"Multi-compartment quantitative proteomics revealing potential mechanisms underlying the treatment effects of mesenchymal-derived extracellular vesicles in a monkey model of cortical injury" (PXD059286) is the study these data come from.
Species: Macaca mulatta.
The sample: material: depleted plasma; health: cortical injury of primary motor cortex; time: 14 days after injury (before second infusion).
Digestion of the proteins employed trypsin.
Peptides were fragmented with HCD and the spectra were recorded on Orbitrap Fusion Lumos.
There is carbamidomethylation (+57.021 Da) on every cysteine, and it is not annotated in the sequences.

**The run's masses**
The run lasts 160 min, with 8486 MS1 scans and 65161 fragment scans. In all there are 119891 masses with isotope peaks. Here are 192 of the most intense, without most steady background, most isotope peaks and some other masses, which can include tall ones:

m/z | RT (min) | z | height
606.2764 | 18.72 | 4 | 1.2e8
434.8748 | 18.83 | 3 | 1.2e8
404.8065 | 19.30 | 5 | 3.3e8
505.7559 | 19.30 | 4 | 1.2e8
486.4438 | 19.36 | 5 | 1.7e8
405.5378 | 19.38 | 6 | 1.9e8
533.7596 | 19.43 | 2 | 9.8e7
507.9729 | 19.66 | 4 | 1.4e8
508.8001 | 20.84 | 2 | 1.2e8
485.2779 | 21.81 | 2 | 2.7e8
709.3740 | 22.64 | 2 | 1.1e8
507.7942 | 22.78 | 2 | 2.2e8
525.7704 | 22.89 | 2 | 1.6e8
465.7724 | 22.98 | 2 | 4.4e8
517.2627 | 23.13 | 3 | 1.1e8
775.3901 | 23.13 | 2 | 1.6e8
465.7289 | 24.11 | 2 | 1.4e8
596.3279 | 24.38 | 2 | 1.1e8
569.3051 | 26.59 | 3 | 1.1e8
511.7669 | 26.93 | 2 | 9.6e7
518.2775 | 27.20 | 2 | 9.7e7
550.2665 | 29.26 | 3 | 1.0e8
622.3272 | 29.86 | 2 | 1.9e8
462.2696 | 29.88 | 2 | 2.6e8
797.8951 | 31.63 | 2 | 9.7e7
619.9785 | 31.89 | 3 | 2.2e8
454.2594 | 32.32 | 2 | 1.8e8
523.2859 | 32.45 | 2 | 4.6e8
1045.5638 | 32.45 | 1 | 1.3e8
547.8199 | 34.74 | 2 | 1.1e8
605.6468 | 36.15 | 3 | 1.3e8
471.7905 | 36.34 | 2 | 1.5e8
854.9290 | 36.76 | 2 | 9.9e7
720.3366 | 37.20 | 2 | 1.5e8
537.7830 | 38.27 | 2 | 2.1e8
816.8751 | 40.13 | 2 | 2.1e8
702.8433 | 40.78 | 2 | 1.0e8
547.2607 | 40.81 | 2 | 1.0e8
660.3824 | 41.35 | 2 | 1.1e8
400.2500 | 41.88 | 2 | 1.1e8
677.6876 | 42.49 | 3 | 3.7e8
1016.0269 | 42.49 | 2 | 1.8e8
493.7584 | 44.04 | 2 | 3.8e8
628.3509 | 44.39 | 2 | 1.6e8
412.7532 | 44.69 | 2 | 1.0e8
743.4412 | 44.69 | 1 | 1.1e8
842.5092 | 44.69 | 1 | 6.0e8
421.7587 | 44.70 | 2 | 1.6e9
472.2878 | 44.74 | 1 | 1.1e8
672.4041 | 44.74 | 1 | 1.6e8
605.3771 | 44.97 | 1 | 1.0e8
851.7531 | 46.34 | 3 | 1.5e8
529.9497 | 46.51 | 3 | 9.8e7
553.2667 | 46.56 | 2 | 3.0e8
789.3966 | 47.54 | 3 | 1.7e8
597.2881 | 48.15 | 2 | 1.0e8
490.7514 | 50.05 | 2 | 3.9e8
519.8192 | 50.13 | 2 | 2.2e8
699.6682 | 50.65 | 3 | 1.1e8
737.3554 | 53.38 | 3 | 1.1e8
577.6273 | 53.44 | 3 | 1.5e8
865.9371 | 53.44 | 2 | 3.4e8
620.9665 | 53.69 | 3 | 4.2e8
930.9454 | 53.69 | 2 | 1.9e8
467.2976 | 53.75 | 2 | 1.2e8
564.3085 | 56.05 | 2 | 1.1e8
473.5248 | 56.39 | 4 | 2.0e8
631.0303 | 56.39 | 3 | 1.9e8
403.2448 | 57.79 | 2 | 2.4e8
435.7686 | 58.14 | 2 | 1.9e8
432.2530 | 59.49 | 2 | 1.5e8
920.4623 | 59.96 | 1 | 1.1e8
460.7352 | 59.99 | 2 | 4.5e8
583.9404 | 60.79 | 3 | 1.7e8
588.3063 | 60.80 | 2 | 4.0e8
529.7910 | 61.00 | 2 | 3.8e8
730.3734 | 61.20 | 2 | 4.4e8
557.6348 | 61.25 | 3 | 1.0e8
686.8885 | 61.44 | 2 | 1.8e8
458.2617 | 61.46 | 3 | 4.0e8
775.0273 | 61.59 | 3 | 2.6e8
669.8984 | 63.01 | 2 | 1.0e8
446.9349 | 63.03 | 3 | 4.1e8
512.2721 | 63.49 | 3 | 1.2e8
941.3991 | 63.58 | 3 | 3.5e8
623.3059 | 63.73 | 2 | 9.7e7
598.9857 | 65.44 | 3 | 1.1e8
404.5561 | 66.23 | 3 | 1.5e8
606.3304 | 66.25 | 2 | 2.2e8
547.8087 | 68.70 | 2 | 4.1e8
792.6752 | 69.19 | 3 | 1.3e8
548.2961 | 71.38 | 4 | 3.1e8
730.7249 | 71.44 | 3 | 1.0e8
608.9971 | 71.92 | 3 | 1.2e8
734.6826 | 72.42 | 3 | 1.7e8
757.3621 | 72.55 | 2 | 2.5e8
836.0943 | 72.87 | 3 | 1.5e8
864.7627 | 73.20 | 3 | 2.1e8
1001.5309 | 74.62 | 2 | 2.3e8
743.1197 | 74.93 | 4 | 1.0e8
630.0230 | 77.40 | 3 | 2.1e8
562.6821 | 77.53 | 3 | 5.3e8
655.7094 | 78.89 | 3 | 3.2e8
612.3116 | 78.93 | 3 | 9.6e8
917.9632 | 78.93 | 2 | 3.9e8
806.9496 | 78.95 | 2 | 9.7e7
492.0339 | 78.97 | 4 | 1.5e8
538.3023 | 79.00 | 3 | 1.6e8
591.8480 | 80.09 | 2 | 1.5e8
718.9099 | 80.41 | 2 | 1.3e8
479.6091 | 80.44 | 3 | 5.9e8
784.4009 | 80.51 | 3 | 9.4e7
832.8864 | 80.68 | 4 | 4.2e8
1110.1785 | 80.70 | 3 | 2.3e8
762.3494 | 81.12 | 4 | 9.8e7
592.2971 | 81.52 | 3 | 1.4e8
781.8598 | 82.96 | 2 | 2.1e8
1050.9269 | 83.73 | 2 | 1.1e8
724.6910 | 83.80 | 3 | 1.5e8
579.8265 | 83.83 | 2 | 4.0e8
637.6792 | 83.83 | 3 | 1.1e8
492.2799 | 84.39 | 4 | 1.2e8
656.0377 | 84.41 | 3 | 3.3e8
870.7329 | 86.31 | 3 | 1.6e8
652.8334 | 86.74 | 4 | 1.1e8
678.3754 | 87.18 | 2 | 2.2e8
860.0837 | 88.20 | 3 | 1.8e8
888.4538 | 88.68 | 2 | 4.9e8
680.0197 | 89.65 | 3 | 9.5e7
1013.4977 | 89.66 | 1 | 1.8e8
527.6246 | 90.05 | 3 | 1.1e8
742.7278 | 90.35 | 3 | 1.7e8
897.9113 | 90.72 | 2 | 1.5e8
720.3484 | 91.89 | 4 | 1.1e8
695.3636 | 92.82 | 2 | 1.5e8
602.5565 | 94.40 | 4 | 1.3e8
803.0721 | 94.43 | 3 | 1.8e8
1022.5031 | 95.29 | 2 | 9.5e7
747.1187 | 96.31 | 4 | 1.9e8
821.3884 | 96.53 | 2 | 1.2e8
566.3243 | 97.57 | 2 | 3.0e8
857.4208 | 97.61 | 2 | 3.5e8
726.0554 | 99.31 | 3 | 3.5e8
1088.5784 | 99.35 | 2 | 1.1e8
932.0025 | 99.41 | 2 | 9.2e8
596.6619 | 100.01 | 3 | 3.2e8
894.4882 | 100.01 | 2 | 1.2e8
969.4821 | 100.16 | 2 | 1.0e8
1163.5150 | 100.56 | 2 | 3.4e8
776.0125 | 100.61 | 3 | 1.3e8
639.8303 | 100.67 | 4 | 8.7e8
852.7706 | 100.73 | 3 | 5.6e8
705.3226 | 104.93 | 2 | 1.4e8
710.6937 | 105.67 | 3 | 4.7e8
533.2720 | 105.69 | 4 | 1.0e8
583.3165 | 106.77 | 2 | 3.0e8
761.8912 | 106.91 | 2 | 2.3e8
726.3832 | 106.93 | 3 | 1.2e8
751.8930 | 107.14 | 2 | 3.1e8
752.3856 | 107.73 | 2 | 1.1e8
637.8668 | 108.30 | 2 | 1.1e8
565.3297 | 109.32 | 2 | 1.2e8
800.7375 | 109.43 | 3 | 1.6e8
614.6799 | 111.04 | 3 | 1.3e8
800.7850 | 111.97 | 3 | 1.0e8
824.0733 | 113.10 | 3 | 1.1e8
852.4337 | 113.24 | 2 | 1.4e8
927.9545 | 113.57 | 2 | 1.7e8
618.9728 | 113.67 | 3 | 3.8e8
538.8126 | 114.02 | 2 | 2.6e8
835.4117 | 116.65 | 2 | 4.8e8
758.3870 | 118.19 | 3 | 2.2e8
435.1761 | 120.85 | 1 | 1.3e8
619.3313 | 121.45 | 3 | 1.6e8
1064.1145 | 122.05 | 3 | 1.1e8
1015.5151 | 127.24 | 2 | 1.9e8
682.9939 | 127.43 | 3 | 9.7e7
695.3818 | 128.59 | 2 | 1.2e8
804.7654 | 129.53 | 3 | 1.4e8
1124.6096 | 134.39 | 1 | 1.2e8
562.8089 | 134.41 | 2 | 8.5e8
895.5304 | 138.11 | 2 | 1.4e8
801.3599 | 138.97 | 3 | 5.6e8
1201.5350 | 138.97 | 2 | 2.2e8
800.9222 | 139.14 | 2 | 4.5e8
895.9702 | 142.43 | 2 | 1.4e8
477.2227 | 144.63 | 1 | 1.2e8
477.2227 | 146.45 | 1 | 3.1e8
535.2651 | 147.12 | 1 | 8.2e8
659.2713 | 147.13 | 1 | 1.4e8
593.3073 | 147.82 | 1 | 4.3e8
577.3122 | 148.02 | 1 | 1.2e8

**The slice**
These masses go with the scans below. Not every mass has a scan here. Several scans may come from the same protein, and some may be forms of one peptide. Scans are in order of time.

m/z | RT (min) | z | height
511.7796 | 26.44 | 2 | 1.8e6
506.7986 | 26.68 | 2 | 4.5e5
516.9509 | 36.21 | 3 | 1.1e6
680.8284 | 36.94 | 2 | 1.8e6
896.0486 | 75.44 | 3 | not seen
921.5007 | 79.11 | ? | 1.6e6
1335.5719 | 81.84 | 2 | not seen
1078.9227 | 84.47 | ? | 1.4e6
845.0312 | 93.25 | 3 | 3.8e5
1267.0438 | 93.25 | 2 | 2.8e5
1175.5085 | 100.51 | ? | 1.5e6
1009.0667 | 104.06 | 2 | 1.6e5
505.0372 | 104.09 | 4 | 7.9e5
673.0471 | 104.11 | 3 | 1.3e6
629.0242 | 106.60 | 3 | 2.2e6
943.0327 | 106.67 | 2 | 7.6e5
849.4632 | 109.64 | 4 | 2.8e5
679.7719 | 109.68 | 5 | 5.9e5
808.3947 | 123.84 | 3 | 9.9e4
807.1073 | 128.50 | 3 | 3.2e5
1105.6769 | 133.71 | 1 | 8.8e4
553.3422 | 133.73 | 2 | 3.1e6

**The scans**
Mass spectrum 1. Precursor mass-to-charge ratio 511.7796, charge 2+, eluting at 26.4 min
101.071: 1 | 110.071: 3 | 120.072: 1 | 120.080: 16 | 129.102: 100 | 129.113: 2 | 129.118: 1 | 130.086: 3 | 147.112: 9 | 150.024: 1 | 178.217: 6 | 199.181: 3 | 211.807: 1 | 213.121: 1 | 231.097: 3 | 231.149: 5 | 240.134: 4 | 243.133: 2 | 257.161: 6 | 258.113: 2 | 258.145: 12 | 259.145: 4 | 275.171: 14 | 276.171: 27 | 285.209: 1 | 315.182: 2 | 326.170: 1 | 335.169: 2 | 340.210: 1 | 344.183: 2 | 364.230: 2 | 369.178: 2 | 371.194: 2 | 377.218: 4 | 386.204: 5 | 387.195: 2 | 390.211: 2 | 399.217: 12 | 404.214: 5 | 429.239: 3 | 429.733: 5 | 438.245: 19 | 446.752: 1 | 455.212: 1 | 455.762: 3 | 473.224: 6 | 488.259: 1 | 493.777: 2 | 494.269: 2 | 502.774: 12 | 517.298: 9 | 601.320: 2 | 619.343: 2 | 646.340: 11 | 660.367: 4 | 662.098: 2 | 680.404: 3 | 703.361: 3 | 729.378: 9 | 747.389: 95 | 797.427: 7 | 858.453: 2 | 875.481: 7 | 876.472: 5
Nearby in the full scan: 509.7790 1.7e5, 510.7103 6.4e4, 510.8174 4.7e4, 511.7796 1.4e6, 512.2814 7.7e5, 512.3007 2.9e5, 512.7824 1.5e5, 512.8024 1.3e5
Ion assignments: y1 +K (147.11), y2 +Q (275.17), y3 +E (404.21), y4 +L (517.30), y5 +E (646.34), y6 +T (747.39), y7 +K (875.48), y7^2 (438.25), b2 +FK (276.17), b3 +T (377.22), b5 +EL (619.34), y1-18 (129.10), y1-17 (130.09), y2-18 (257.16), y2-17 (258.15), y3-18 (386.20), y6-18 (729.38), y7-18^2 (429.24), y7-17^2 (429.73), b2-17 (259.15), precursor-18^2 (502.77), internal TE (231.10), internal EL (243.13), internal TEL-18 (326.17), internal TEL (344.18), internal LEQ (371.19), internal TELE (473.22), imm(Q) (101.07), imm(F) (120.08)
Peptide: FKTELEQK
Confidence: very strong, 99%

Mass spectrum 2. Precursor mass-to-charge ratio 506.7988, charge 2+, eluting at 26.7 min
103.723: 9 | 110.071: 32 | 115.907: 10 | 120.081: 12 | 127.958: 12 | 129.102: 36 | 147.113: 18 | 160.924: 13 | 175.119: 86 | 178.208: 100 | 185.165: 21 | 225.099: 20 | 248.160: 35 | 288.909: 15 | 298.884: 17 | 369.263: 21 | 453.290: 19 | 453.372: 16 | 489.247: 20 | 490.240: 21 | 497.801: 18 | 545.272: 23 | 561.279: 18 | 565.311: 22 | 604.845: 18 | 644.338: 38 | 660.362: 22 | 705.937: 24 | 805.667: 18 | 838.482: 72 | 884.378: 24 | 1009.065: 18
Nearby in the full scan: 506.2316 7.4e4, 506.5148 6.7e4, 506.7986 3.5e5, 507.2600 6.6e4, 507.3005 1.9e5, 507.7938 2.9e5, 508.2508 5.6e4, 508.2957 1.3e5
Ion assignments: y1 +R (175.12), y5 (545.27), y6 +V (644.34), b3 +VLR (369.26), b8 (838.48), a2 (185.17), precursor-18^2 (497.80)
Peptide: VLRVGSPER
Confidence: strong, 90%

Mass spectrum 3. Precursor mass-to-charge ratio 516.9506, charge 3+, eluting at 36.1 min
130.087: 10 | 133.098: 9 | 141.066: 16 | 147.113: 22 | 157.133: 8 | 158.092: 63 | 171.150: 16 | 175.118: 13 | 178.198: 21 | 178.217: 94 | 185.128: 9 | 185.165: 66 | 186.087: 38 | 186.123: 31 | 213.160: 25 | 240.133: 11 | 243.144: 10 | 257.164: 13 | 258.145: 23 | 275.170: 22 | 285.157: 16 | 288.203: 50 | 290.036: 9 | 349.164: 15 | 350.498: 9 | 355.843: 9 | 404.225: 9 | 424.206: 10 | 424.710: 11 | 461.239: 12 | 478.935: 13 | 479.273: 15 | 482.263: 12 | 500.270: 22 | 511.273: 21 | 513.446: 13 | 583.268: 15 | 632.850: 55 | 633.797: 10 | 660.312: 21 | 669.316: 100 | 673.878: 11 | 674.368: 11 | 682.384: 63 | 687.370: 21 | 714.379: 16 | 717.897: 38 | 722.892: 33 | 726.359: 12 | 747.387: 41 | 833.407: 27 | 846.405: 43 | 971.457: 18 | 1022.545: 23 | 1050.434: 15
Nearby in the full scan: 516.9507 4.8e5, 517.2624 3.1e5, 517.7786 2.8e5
Relative to scan 1, the neutral mass is about 526.29 Da heavier. The peaks in common include that scan's y1, y2 and y6.
Ion assignments: y1 +K (147.11), y2 +Q (275.17), y6 (747.39), y8 +FK (1022.55), y10^2 +NK (632.85), y11^2 +V (682.38), y12^2 +A (717.90), y12^3 (478.94), b2 +NA (186.09), b3 +V (285.16), b6 +NKF (674.37), y1-17 (130.09), y2-17 (258.15), y4-17 (500.27), y11-17^2 (673.88), a2 (158.09), a3 (257.16), precursor-17^3 (511.27), y12^3 M+1 (479.27)
Peptide: NAVNKFKTELEQK
Confidence: very strong, 99%

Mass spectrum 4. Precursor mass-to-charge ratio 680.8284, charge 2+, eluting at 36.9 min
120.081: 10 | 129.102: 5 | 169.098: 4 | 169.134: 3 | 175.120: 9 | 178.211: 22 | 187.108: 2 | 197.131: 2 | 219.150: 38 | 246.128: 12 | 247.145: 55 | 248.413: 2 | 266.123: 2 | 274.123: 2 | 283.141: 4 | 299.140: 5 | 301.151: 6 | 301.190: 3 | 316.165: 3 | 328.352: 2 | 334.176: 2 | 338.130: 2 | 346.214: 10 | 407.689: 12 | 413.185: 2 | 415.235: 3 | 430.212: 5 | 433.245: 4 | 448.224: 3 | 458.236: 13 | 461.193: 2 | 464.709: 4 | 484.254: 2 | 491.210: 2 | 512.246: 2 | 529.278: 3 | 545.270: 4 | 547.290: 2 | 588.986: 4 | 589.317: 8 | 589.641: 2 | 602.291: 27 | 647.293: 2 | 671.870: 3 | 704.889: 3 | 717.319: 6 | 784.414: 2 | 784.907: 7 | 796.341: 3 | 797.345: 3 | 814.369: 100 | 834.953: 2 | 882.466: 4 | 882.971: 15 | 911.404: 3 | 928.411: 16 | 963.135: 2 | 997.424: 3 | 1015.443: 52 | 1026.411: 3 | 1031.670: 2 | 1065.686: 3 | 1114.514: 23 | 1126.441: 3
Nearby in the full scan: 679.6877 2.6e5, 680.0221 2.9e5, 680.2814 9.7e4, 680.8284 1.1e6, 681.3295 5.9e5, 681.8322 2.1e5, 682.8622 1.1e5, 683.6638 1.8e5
Ion assignments: y1 +R (175.12), y4 +PAD (458.24), y5 +S (545.27), y6 +G (602.29), y7 +D (717.32), y8 +P (814.37), y8^2 (407.69), y9 +N (928.41), y9^2 (464.71), y10 +S (1015.44), y11 +V (1114.51), b2 +VF (247.15), b3 +V (346.21), b4 +S (433.25), b5 +N (547.29), y8-17 (797.35), b4-18 (415.24), b5-18 (529.28), a2 (219.15), internal PA (169.10), internal VS (187.11), internal VSN-18 (283.14), internal VSN (301.15), internal FVS-18 (316.17), internal FVS (334.18), internal FVSN (448.22), imm(F) (120.08)
Peptide: VFVSNPDGSPADR
Confidence: very strong, 99%

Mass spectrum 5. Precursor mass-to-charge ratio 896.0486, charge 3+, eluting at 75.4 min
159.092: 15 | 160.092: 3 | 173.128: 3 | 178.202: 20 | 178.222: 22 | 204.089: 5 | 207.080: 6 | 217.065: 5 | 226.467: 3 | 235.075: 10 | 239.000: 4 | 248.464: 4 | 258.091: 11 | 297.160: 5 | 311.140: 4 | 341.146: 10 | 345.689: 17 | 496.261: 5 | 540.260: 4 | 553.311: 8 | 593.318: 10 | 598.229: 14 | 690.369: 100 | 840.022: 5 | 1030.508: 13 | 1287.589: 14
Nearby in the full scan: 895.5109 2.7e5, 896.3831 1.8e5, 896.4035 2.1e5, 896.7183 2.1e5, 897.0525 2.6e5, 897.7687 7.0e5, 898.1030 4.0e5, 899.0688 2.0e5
Ion assignments: y4 (496.26), y5 +P (593.32), y5^2 (297.16), y6 +P (690.37), y6^2 (345.69), y9 +PQD (1030.51), y11 +PC (1287.59), b2 +M[+15.9949]S (235.08), b2-18 (217.07), a2 (207.08), internal PC (258.09), internal PQD (341.15), internal PCPQD (598.23), imm(W) (159.09)
Peptide: M[+15.9949]STGMDSLASTDWPCPQDPPPSRH
Confidence: moderate, 80%
Other candidates: MSTGM[+15.9949]DSLASTDWPCPQDPPPSRH (very weak, 5%)

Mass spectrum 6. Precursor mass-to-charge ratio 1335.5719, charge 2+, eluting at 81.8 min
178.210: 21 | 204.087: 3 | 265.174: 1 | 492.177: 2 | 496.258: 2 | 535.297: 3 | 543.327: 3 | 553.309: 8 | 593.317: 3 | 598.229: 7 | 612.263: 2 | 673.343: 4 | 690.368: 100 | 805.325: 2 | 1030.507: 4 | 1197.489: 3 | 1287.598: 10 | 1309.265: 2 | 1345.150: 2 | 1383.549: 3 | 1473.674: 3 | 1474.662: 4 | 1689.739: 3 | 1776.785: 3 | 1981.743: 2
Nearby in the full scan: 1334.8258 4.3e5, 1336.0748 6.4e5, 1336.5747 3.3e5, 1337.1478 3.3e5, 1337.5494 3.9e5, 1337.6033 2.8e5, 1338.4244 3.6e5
Ion assignments: y4 (496.26), y5 +P (593.32), y6 +P (690.37), y9 +PQD (1030.51), y11 +PC (1287.60), y12 +W (1473.67), y14 +TD (1689.74), y15 +S (1776.79), b12 (1197.49), b13 +W (1383.55), y6-17 (673.34), b8-18 (805.33), internal PPPSR (535.30), internal PCPQD (598.23)
Peptide: MSTGMDSLASTDWPCPQDPPPSRH
Confidence: strong, 90%

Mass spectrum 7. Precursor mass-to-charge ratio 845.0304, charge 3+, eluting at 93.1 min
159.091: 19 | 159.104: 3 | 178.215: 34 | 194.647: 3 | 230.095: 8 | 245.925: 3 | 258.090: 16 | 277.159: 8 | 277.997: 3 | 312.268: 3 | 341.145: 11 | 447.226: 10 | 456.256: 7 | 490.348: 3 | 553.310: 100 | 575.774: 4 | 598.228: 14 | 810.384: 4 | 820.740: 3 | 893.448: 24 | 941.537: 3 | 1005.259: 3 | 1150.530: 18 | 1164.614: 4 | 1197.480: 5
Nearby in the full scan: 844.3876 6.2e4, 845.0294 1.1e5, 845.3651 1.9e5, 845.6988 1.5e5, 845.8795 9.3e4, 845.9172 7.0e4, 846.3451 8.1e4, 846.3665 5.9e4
Relative to scan 6, the neutral mass is about 137.06 Da lighter. Recurring here: scan 6's b12. Shifted by that mass: that scan's y5 to 456.26 (y4 here), y6 to 553.31 (y5 here), y9 to 893.45 (y8 here), y11 to 1150.53 (y10 here).
Ion assignments: y4 (456.26), y5 +P (553.31), y5^2 (277.16), y8 +PQD (893.45), y8^2 (447.23), y10 +PC (1150.53), y10^2 (575.77), b12 (1197.48), internal PC-28 (230.10), internal PC (258.09), internal PQD (341.15), internal PCPQD (598.23), imm(W) (159.09)
Peptide: MSTGMDSLASTDWPCPQDPPPSR
Confidence: weak, 60%

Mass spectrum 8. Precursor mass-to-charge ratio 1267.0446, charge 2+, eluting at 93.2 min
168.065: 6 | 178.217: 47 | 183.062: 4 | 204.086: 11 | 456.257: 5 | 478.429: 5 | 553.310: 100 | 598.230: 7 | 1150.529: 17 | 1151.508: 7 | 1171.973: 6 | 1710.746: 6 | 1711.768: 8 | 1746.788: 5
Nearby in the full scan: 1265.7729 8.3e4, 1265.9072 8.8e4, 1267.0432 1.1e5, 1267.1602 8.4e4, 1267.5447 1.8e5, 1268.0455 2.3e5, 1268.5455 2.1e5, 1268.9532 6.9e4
Against scan 6, this peptide measures about 137.05 Da lighter. Shifted by that mass: that scan's y5 to 456.26 (y4 here), y6 to 553.31 (y5 here), y11 to 1150.53 (y10 here).
Ion assignments: y4 (456.26), y5 +P (553.31), y10 (1150.53), y15 (1710.75), internal PCPQD (598.23)
Peptide: MSTGMDSLASTDWPCPQDPPPSR
Confidence: weak, 60%

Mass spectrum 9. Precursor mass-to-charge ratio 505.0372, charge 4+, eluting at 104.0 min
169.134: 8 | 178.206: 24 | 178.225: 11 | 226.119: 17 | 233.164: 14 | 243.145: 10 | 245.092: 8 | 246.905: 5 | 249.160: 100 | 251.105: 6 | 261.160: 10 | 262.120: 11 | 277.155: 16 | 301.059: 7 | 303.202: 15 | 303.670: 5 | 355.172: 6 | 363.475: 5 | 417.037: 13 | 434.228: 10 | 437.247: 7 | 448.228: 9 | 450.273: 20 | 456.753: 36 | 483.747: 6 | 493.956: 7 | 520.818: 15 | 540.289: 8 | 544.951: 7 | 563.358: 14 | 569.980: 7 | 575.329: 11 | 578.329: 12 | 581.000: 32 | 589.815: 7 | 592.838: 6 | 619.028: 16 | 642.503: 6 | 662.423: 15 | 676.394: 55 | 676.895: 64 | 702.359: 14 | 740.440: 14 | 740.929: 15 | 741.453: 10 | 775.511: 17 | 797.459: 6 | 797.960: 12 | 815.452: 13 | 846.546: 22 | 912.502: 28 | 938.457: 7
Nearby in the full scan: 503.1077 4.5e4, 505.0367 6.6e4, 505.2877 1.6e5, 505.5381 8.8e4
Ion assignments: y3 +GVK (303.20), y4 +F (450.27), y5 +I (563.36), y6 +V (662.42), y7 +L (775.51), y8 +A (846.55), y10^2 +GH (520.82), y11^2 +D (578.33), y13^2 +PV (676.39), y14^2 +K (740.44), y14^3 (493.96), y15^2 +N (797.46), y16^3 +F (581.00), b2 +YI (277.16), a2 (249.16), internal IF-28 (233.16), internal NK (243.15), internal IF (261.16), internal FN (262.12), y13^2 M+1 (676.90), y15^2 M+1 (797.96)
Peptide: YIFNKPVDGHALVIFGVK
Confidence: very strong, 99%

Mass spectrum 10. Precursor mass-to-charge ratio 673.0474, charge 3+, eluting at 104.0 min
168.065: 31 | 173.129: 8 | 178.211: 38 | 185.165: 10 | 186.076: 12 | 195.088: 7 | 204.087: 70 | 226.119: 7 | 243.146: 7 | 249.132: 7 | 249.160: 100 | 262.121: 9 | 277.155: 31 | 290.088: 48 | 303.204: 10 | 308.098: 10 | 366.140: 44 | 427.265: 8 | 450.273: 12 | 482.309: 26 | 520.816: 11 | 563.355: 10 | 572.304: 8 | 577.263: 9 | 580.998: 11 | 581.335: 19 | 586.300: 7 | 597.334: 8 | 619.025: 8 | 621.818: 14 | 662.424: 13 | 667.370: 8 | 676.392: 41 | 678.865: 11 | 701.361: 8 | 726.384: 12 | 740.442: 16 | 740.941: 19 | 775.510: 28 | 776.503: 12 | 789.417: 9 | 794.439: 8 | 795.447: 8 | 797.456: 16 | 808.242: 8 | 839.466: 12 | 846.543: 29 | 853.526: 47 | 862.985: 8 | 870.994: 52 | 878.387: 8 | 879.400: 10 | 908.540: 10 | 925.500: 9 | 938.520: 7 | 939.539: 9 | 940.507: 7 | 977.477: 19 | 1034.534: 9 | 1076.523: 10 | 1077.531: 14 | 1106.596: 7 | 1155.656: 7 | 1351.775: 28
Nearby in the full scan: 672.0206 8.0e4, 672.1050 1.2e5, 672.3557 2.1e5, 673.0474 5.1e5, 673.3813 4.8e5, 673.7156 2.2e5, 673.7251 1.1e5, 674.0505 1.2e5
Same neutral mass as scan 9, at another charge and at about the same time. Recurring here: scan 9's y6, y7, y8, y10^2, y13^2, y14^2, y15^2 and y16^3.
Ion assignments: y3 +GVK (303.20), y4 +F (450.27), y5 +I (563.36), y6 +V (662.42), y7 +L (775.51), y8 +A (846.54), y10^2 +GH (520.82), y11 +D (1155.66), y13 +PV (1351.78), y13^2 (676.39), y14^2 +K (740.44), y15^2 +N (797.46), y16^2 +F (870.99), y16^3 (581.00), b2 +YI (277.16), b9 (1034.53), b10^2 +H (586.30), b11^2 +A (621.82), a2 (249.16), precursor-17^3 (667.37), y16^3 M+1 (581.34), y14^2 M+1 (740.94)
Peptide: YIFNKPVDGHALVIFGVK
Confidence: very strong, 99%

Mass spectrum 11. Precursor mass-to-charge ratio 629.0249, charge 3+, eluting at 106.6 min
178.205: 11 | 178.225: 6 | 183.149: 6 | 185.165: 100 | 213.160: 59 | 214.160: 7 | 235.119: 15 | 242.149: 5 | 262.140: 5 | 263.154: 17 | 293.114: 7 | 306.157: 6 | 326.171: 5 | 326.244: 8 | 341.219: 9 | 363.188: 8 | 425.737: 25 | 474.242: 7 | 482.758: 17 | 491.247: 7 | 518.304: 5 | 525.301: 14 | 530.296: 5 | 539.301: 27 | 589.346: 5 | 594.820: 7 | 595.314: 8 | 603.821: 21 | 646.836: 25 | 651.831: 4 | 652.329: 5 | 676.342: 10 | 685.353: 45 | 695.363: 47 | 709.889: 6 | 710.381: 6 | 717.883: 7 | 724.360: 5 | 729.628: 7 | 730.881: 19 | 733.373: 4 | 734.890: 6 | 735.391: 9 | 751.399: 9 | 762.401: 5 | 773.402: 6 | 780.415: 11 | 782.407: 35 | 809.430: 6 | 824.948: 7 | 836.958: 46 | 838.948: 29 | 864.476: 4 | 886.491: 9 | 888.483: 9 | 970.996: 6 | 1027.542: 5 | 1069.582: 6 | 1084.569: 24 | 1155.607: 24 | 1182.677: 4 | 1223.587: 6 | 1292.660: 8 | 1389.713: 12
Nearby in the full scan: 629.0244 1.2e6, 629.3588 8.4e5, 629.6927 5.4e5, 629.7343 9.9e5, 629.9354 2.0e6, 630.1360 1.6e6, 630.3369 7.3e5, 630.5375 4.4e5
Ion assignments: y2 +DK (262.14), y3 +T (363.19), y4 +Q (491.25), y6 +FI (751.40), y7 +I (864.48), y8 +Y (1027.54), y9 +G (1084.57), y10 +A (1155.61), y11 +H (1292.66), y11^2 (646.84), y12 +P (1389.71), y12^2 (695.36), y13^2 +A (730.88), y14^2 +V (780.42), y15^2 +L (836.96), y16^2 +V (886.49), b2 +IV (213.16), b3 +L (326.24), a2 (185.17), internal PH (235.12), internal IQ (242.15), internal APH (306.16)
Peptide: IVLVAPHAGYIFIQTDK
Confidence: very strong, 99%

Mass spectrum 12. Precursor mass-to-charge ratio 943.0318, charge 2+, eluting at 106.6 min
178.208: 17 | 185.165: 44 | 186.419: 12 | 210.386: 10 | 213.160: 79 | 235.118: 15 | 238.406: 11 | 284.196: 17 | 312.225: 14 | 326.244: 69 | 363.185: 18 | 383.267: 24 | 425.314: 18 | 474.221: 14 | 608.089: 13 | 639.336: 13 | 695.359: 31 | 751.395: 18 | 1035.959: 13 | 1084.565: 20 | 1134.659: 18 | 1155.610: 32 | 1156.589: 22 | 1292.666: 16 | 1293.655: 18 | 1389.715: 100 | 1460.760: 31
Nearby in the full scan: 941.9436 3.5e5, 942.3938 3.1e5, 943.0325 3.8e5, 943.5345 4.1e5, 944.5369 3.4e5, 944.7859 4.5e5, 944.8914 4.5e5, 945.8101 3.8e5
Same neutral mass as scan 11, in a different charge state and at about the same time. Shared peaks include that scan's b3, y3, y6, y9, y10, y11, y12 and y12^2.
Ion assignments: y3 +TDK (363.19), y6 +FIQ (751.40), y9 +GYI (1084.57), y10 +A (1155.61), y11 +H (1292.67), y12 +P (1389.72), y12^2 (695.36), y13 +A (1460.76), b2 +IV (213.16), b3 +L (326.24), b4 +V (425.31), b11 (1134.66), y4-17 (474.22), a2 (185.17), internal PH (235.12), internal LVA (284.20), internal VLV (312.23), internal VLVA (383.27)
Peptide: IVLVAPHAGYIFIQTDK
Confidence: very strong, 99%

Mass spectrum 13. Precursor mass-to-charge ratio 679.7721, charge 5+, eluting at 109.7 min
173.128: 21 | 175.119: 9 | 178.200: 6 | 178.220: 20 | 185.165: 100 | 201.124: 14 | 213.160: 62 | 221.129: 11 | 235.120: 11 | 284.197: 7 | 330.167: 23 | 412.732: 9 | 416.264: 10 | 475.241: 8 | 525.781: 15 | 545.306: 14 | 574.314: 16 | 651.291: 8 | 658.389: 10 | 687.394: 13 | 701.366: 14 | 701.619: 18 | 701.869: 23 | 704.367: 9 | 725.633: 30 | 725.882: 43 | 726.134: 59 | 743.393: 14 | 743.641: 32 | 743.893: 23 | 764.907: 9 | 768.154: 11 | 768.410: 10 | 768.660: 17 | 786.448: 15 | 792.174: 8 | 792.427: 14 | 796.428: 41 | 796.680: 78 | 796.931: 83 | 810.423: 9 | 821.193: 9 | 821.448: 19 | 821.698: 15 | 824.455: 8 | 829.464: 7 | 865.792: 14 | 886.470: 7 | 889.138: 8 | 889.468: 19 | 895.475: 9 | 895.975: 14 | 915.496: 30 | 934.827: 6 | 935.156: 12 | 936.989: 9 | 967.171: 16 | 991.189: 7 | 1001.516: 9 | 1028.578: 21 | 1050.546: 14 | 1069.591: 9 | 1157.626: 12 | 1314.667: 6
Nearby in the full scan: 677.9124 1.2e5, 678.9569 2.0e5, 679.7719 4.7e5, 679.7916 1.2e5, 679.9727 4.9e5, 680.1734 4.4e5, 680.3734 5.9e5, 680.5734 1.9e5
Ion assignments: y1 +R (175.12), y3 +HY (475.24), y4 +V (574.31), y5 +L (687.39), y6 +H (824.46), y6^2 (412.73), y8 +PE (1050.55), y8^2 (525.78), y10 +YT (1314.67), y12^2 +TI (764.91), y14^2 +DK (886.47), y15^2 +T (936.99), y22^3 (889.14), y23^3 +H (934.83), y24^3 +P (967.17), b2 +IV (213.16), a2 (185.17), internal LVA (284.20), y22^3 M+1 (889.47), y23^3 M+1 (935.16)
Peptide: IVLVAPHAGYIFIQTDKTIYTPEHLVHYR
Confidence: very strong, 99%

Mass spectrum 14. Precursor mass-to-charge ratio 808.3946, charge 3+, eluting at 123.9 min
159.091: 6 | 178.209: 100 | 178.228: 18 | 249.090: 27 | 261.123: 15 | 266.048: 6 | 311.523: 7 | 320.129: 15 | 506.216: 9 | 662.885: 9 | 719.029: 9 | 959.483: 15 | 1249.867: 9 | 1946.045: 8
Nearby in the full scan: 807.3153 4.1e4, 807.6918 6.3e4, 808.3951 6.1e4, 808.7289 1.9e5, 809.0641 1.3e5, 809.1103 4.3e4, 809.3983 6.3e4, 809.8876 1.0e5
Ion assignments: y17^2 (959.48), b2 +M[+15.9949]T (249.09), b3 +A (320.13), b4 +W (506.22), imm(W) (159.09)
Peptide: M[+15.9949]TAWPYLTQDGSGNFLHIEVK
Confidence: weak, 60%

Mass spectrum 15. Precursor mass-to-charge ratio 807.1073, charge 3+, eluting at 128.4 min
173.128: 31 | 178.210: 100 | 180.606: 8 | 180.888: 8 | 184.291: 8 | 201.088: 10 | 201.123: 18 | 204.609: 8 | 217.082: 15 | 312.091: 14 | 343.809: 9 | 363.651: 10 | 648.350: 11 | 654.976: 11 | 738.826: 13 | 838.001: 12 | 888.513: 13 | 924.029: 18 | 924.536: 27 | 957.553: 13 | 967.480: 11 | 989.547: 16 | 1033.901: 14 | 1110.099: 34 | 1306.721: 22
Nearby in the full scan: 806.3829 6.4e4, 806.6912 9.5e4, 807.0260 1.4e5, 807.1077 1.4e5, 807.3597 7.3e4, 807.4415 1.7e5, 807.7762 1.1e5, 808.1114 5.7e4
Ion assignments: y12 (1306.72), y16^2 (838.00), y17^2 +T (888.51), y18^2 +A (924.03), y22^2 (1110.10), b2 +VT (201.12), a2 (173.13), y18^2 M+1 (924.54)
Peptide: VTGDAEATVGLVAVDKAVYVLNSK
Confidence: weak, 60%

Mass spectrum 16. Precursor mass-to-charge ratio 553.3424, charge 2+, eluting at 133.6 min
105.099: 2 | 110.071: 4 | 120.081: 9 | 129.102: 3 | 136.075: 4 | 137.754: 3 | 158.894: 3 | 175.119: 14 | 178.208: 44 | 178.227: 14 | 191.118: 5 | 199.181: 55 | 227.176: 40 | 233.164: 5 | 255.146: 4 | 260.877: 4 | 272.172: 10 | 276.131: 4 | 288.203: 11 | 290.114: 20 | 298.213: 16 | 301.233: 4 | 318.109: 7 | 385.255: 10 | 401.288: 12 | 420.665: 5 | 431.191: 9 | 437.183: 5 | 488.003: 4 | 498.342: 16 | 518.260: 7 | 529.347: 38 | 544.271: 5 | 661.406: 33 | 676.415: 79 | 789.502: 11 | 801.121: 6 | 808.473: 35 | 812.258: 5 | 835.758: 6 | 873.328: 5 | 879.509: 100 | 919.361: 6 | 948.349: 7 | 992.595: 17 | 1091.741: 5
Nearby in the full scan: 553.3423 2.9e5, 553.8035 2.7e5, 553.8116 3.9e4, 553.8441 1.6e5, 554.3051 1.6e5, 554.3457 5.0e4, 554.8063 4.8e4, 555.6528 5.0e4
Ion assignments: y1 +R (175.12), y2 +P (272.17), y3 +L (385.26), y4 +L (498.34), y5 +Y (661.41), y6 +F (808.47), y7 +A (879.51), y8 +L (992.60), b2 +IL (227.18), b3 +A (298.21), y2-17 (255.15), a2 (199.18), imm(F) (120.08), imm(Y) (136.08)
Peptide: ILAFYLLPR
Confidence: very strong, 99%

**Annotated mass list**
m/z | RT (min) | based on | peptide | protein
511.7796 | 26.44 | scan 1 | FKTELEQK | Complement C3 (A0A1D5QCC0)
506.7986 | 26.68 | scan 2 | VLRVGSPER | Complement C3 (A0A1D5QCC0)
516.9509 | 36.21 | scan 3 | NAVNKFKTELEQK | Complement C3 (A0A1D5QCC0)
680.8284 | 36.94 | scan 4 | VFVSNPDGSPADR | Complement C3 (A0A1D5QCC0)
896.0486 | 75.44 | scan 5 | M[+15.9949]STGMDSLASTDWPCPQDPPPSRH (site uncertain) | Complement C3 (A0A1D5QCC0)
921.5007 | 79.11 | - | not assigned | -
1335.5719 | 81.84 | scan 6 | MSTGMDSLASTDWPCPQDPPPSRH | Complement C3 (A0A1D5QCC0)
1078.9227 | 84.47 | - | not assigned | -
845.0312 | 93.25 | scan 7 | MSTGMDSLASTDWPCPQDPPPSR (uncertain) | Complement C3 (A0A1D5QCC0), if the peptide is right
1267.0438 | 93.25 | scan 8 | MSTGMDSLASTDWPCPQDPPPSR (uncertain) | Complement C3 (A0A1D5QCC0), if the peptide is right
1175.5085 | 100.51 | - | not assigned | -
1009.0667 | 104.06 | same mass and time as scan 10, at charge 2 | YIFNKPVDGHALVIFGVK | Complement C3 (A0A1D5QCC0)
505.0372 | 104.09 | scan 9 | YIFNKPVDGHALVIFGVK | Complement C3 (A0A1D5QCC0)
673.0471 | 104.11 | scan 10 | YIFNKPVDGHALVIFGVK | Complement C3 (A0A1D5QCC0)
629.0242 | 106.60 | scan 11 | IVLVAPHAGYIFIQTDK | Complement C3 (A0A1D5QCC0)
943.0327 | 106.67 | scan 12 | IVLVAPHAGYIFIQTDK | Complement C3 (A0A1D5QCC0)
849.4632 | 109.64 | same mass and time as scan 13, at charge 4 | IVLVAPHAGYIFIQTDKTIYTPEHLVHYR | Complement C3 (A0A1D5QCC0)
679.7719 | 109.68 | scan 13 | IVLVAPHAGYIFIQTDKTIYTPEHLVHYR | Complement C3 (A0A1D5QCC0)
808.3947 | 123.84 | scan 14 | M[+15.9949]TAWPYLTQDGSGNFLHIEVK (uncertain) | Complement C3 (A0A1D5QCC0), if the peptide is right
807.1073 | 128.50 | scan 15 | VTGDAEATVGLVAVDKAVYVLNSK (uncertain) | Complement C3 (A0A1D5QCC0), if the peptide is right
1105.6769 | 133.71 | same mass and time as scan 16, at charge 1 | ILAFYLLPR | Complement C3 (A0A1D5QCC0)
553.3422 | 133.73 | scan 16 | ILAFYLLPR | Complement C3 (A0A1D5QCC0)

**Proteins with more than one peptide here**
- Scans 1, 2, 3, 4, 5, 6, 9, 10, 11, 12, 13 and 16: 9 peptides of Complement C3 (LOC714514, A0A1D5QCC0). These scans cover residues 121-129, 216-244, 352-369, 465-477, 619-627, 738-761 and 773-785 of its 1747 residues. Scans 7, 8, 14 and 15 may belong here too.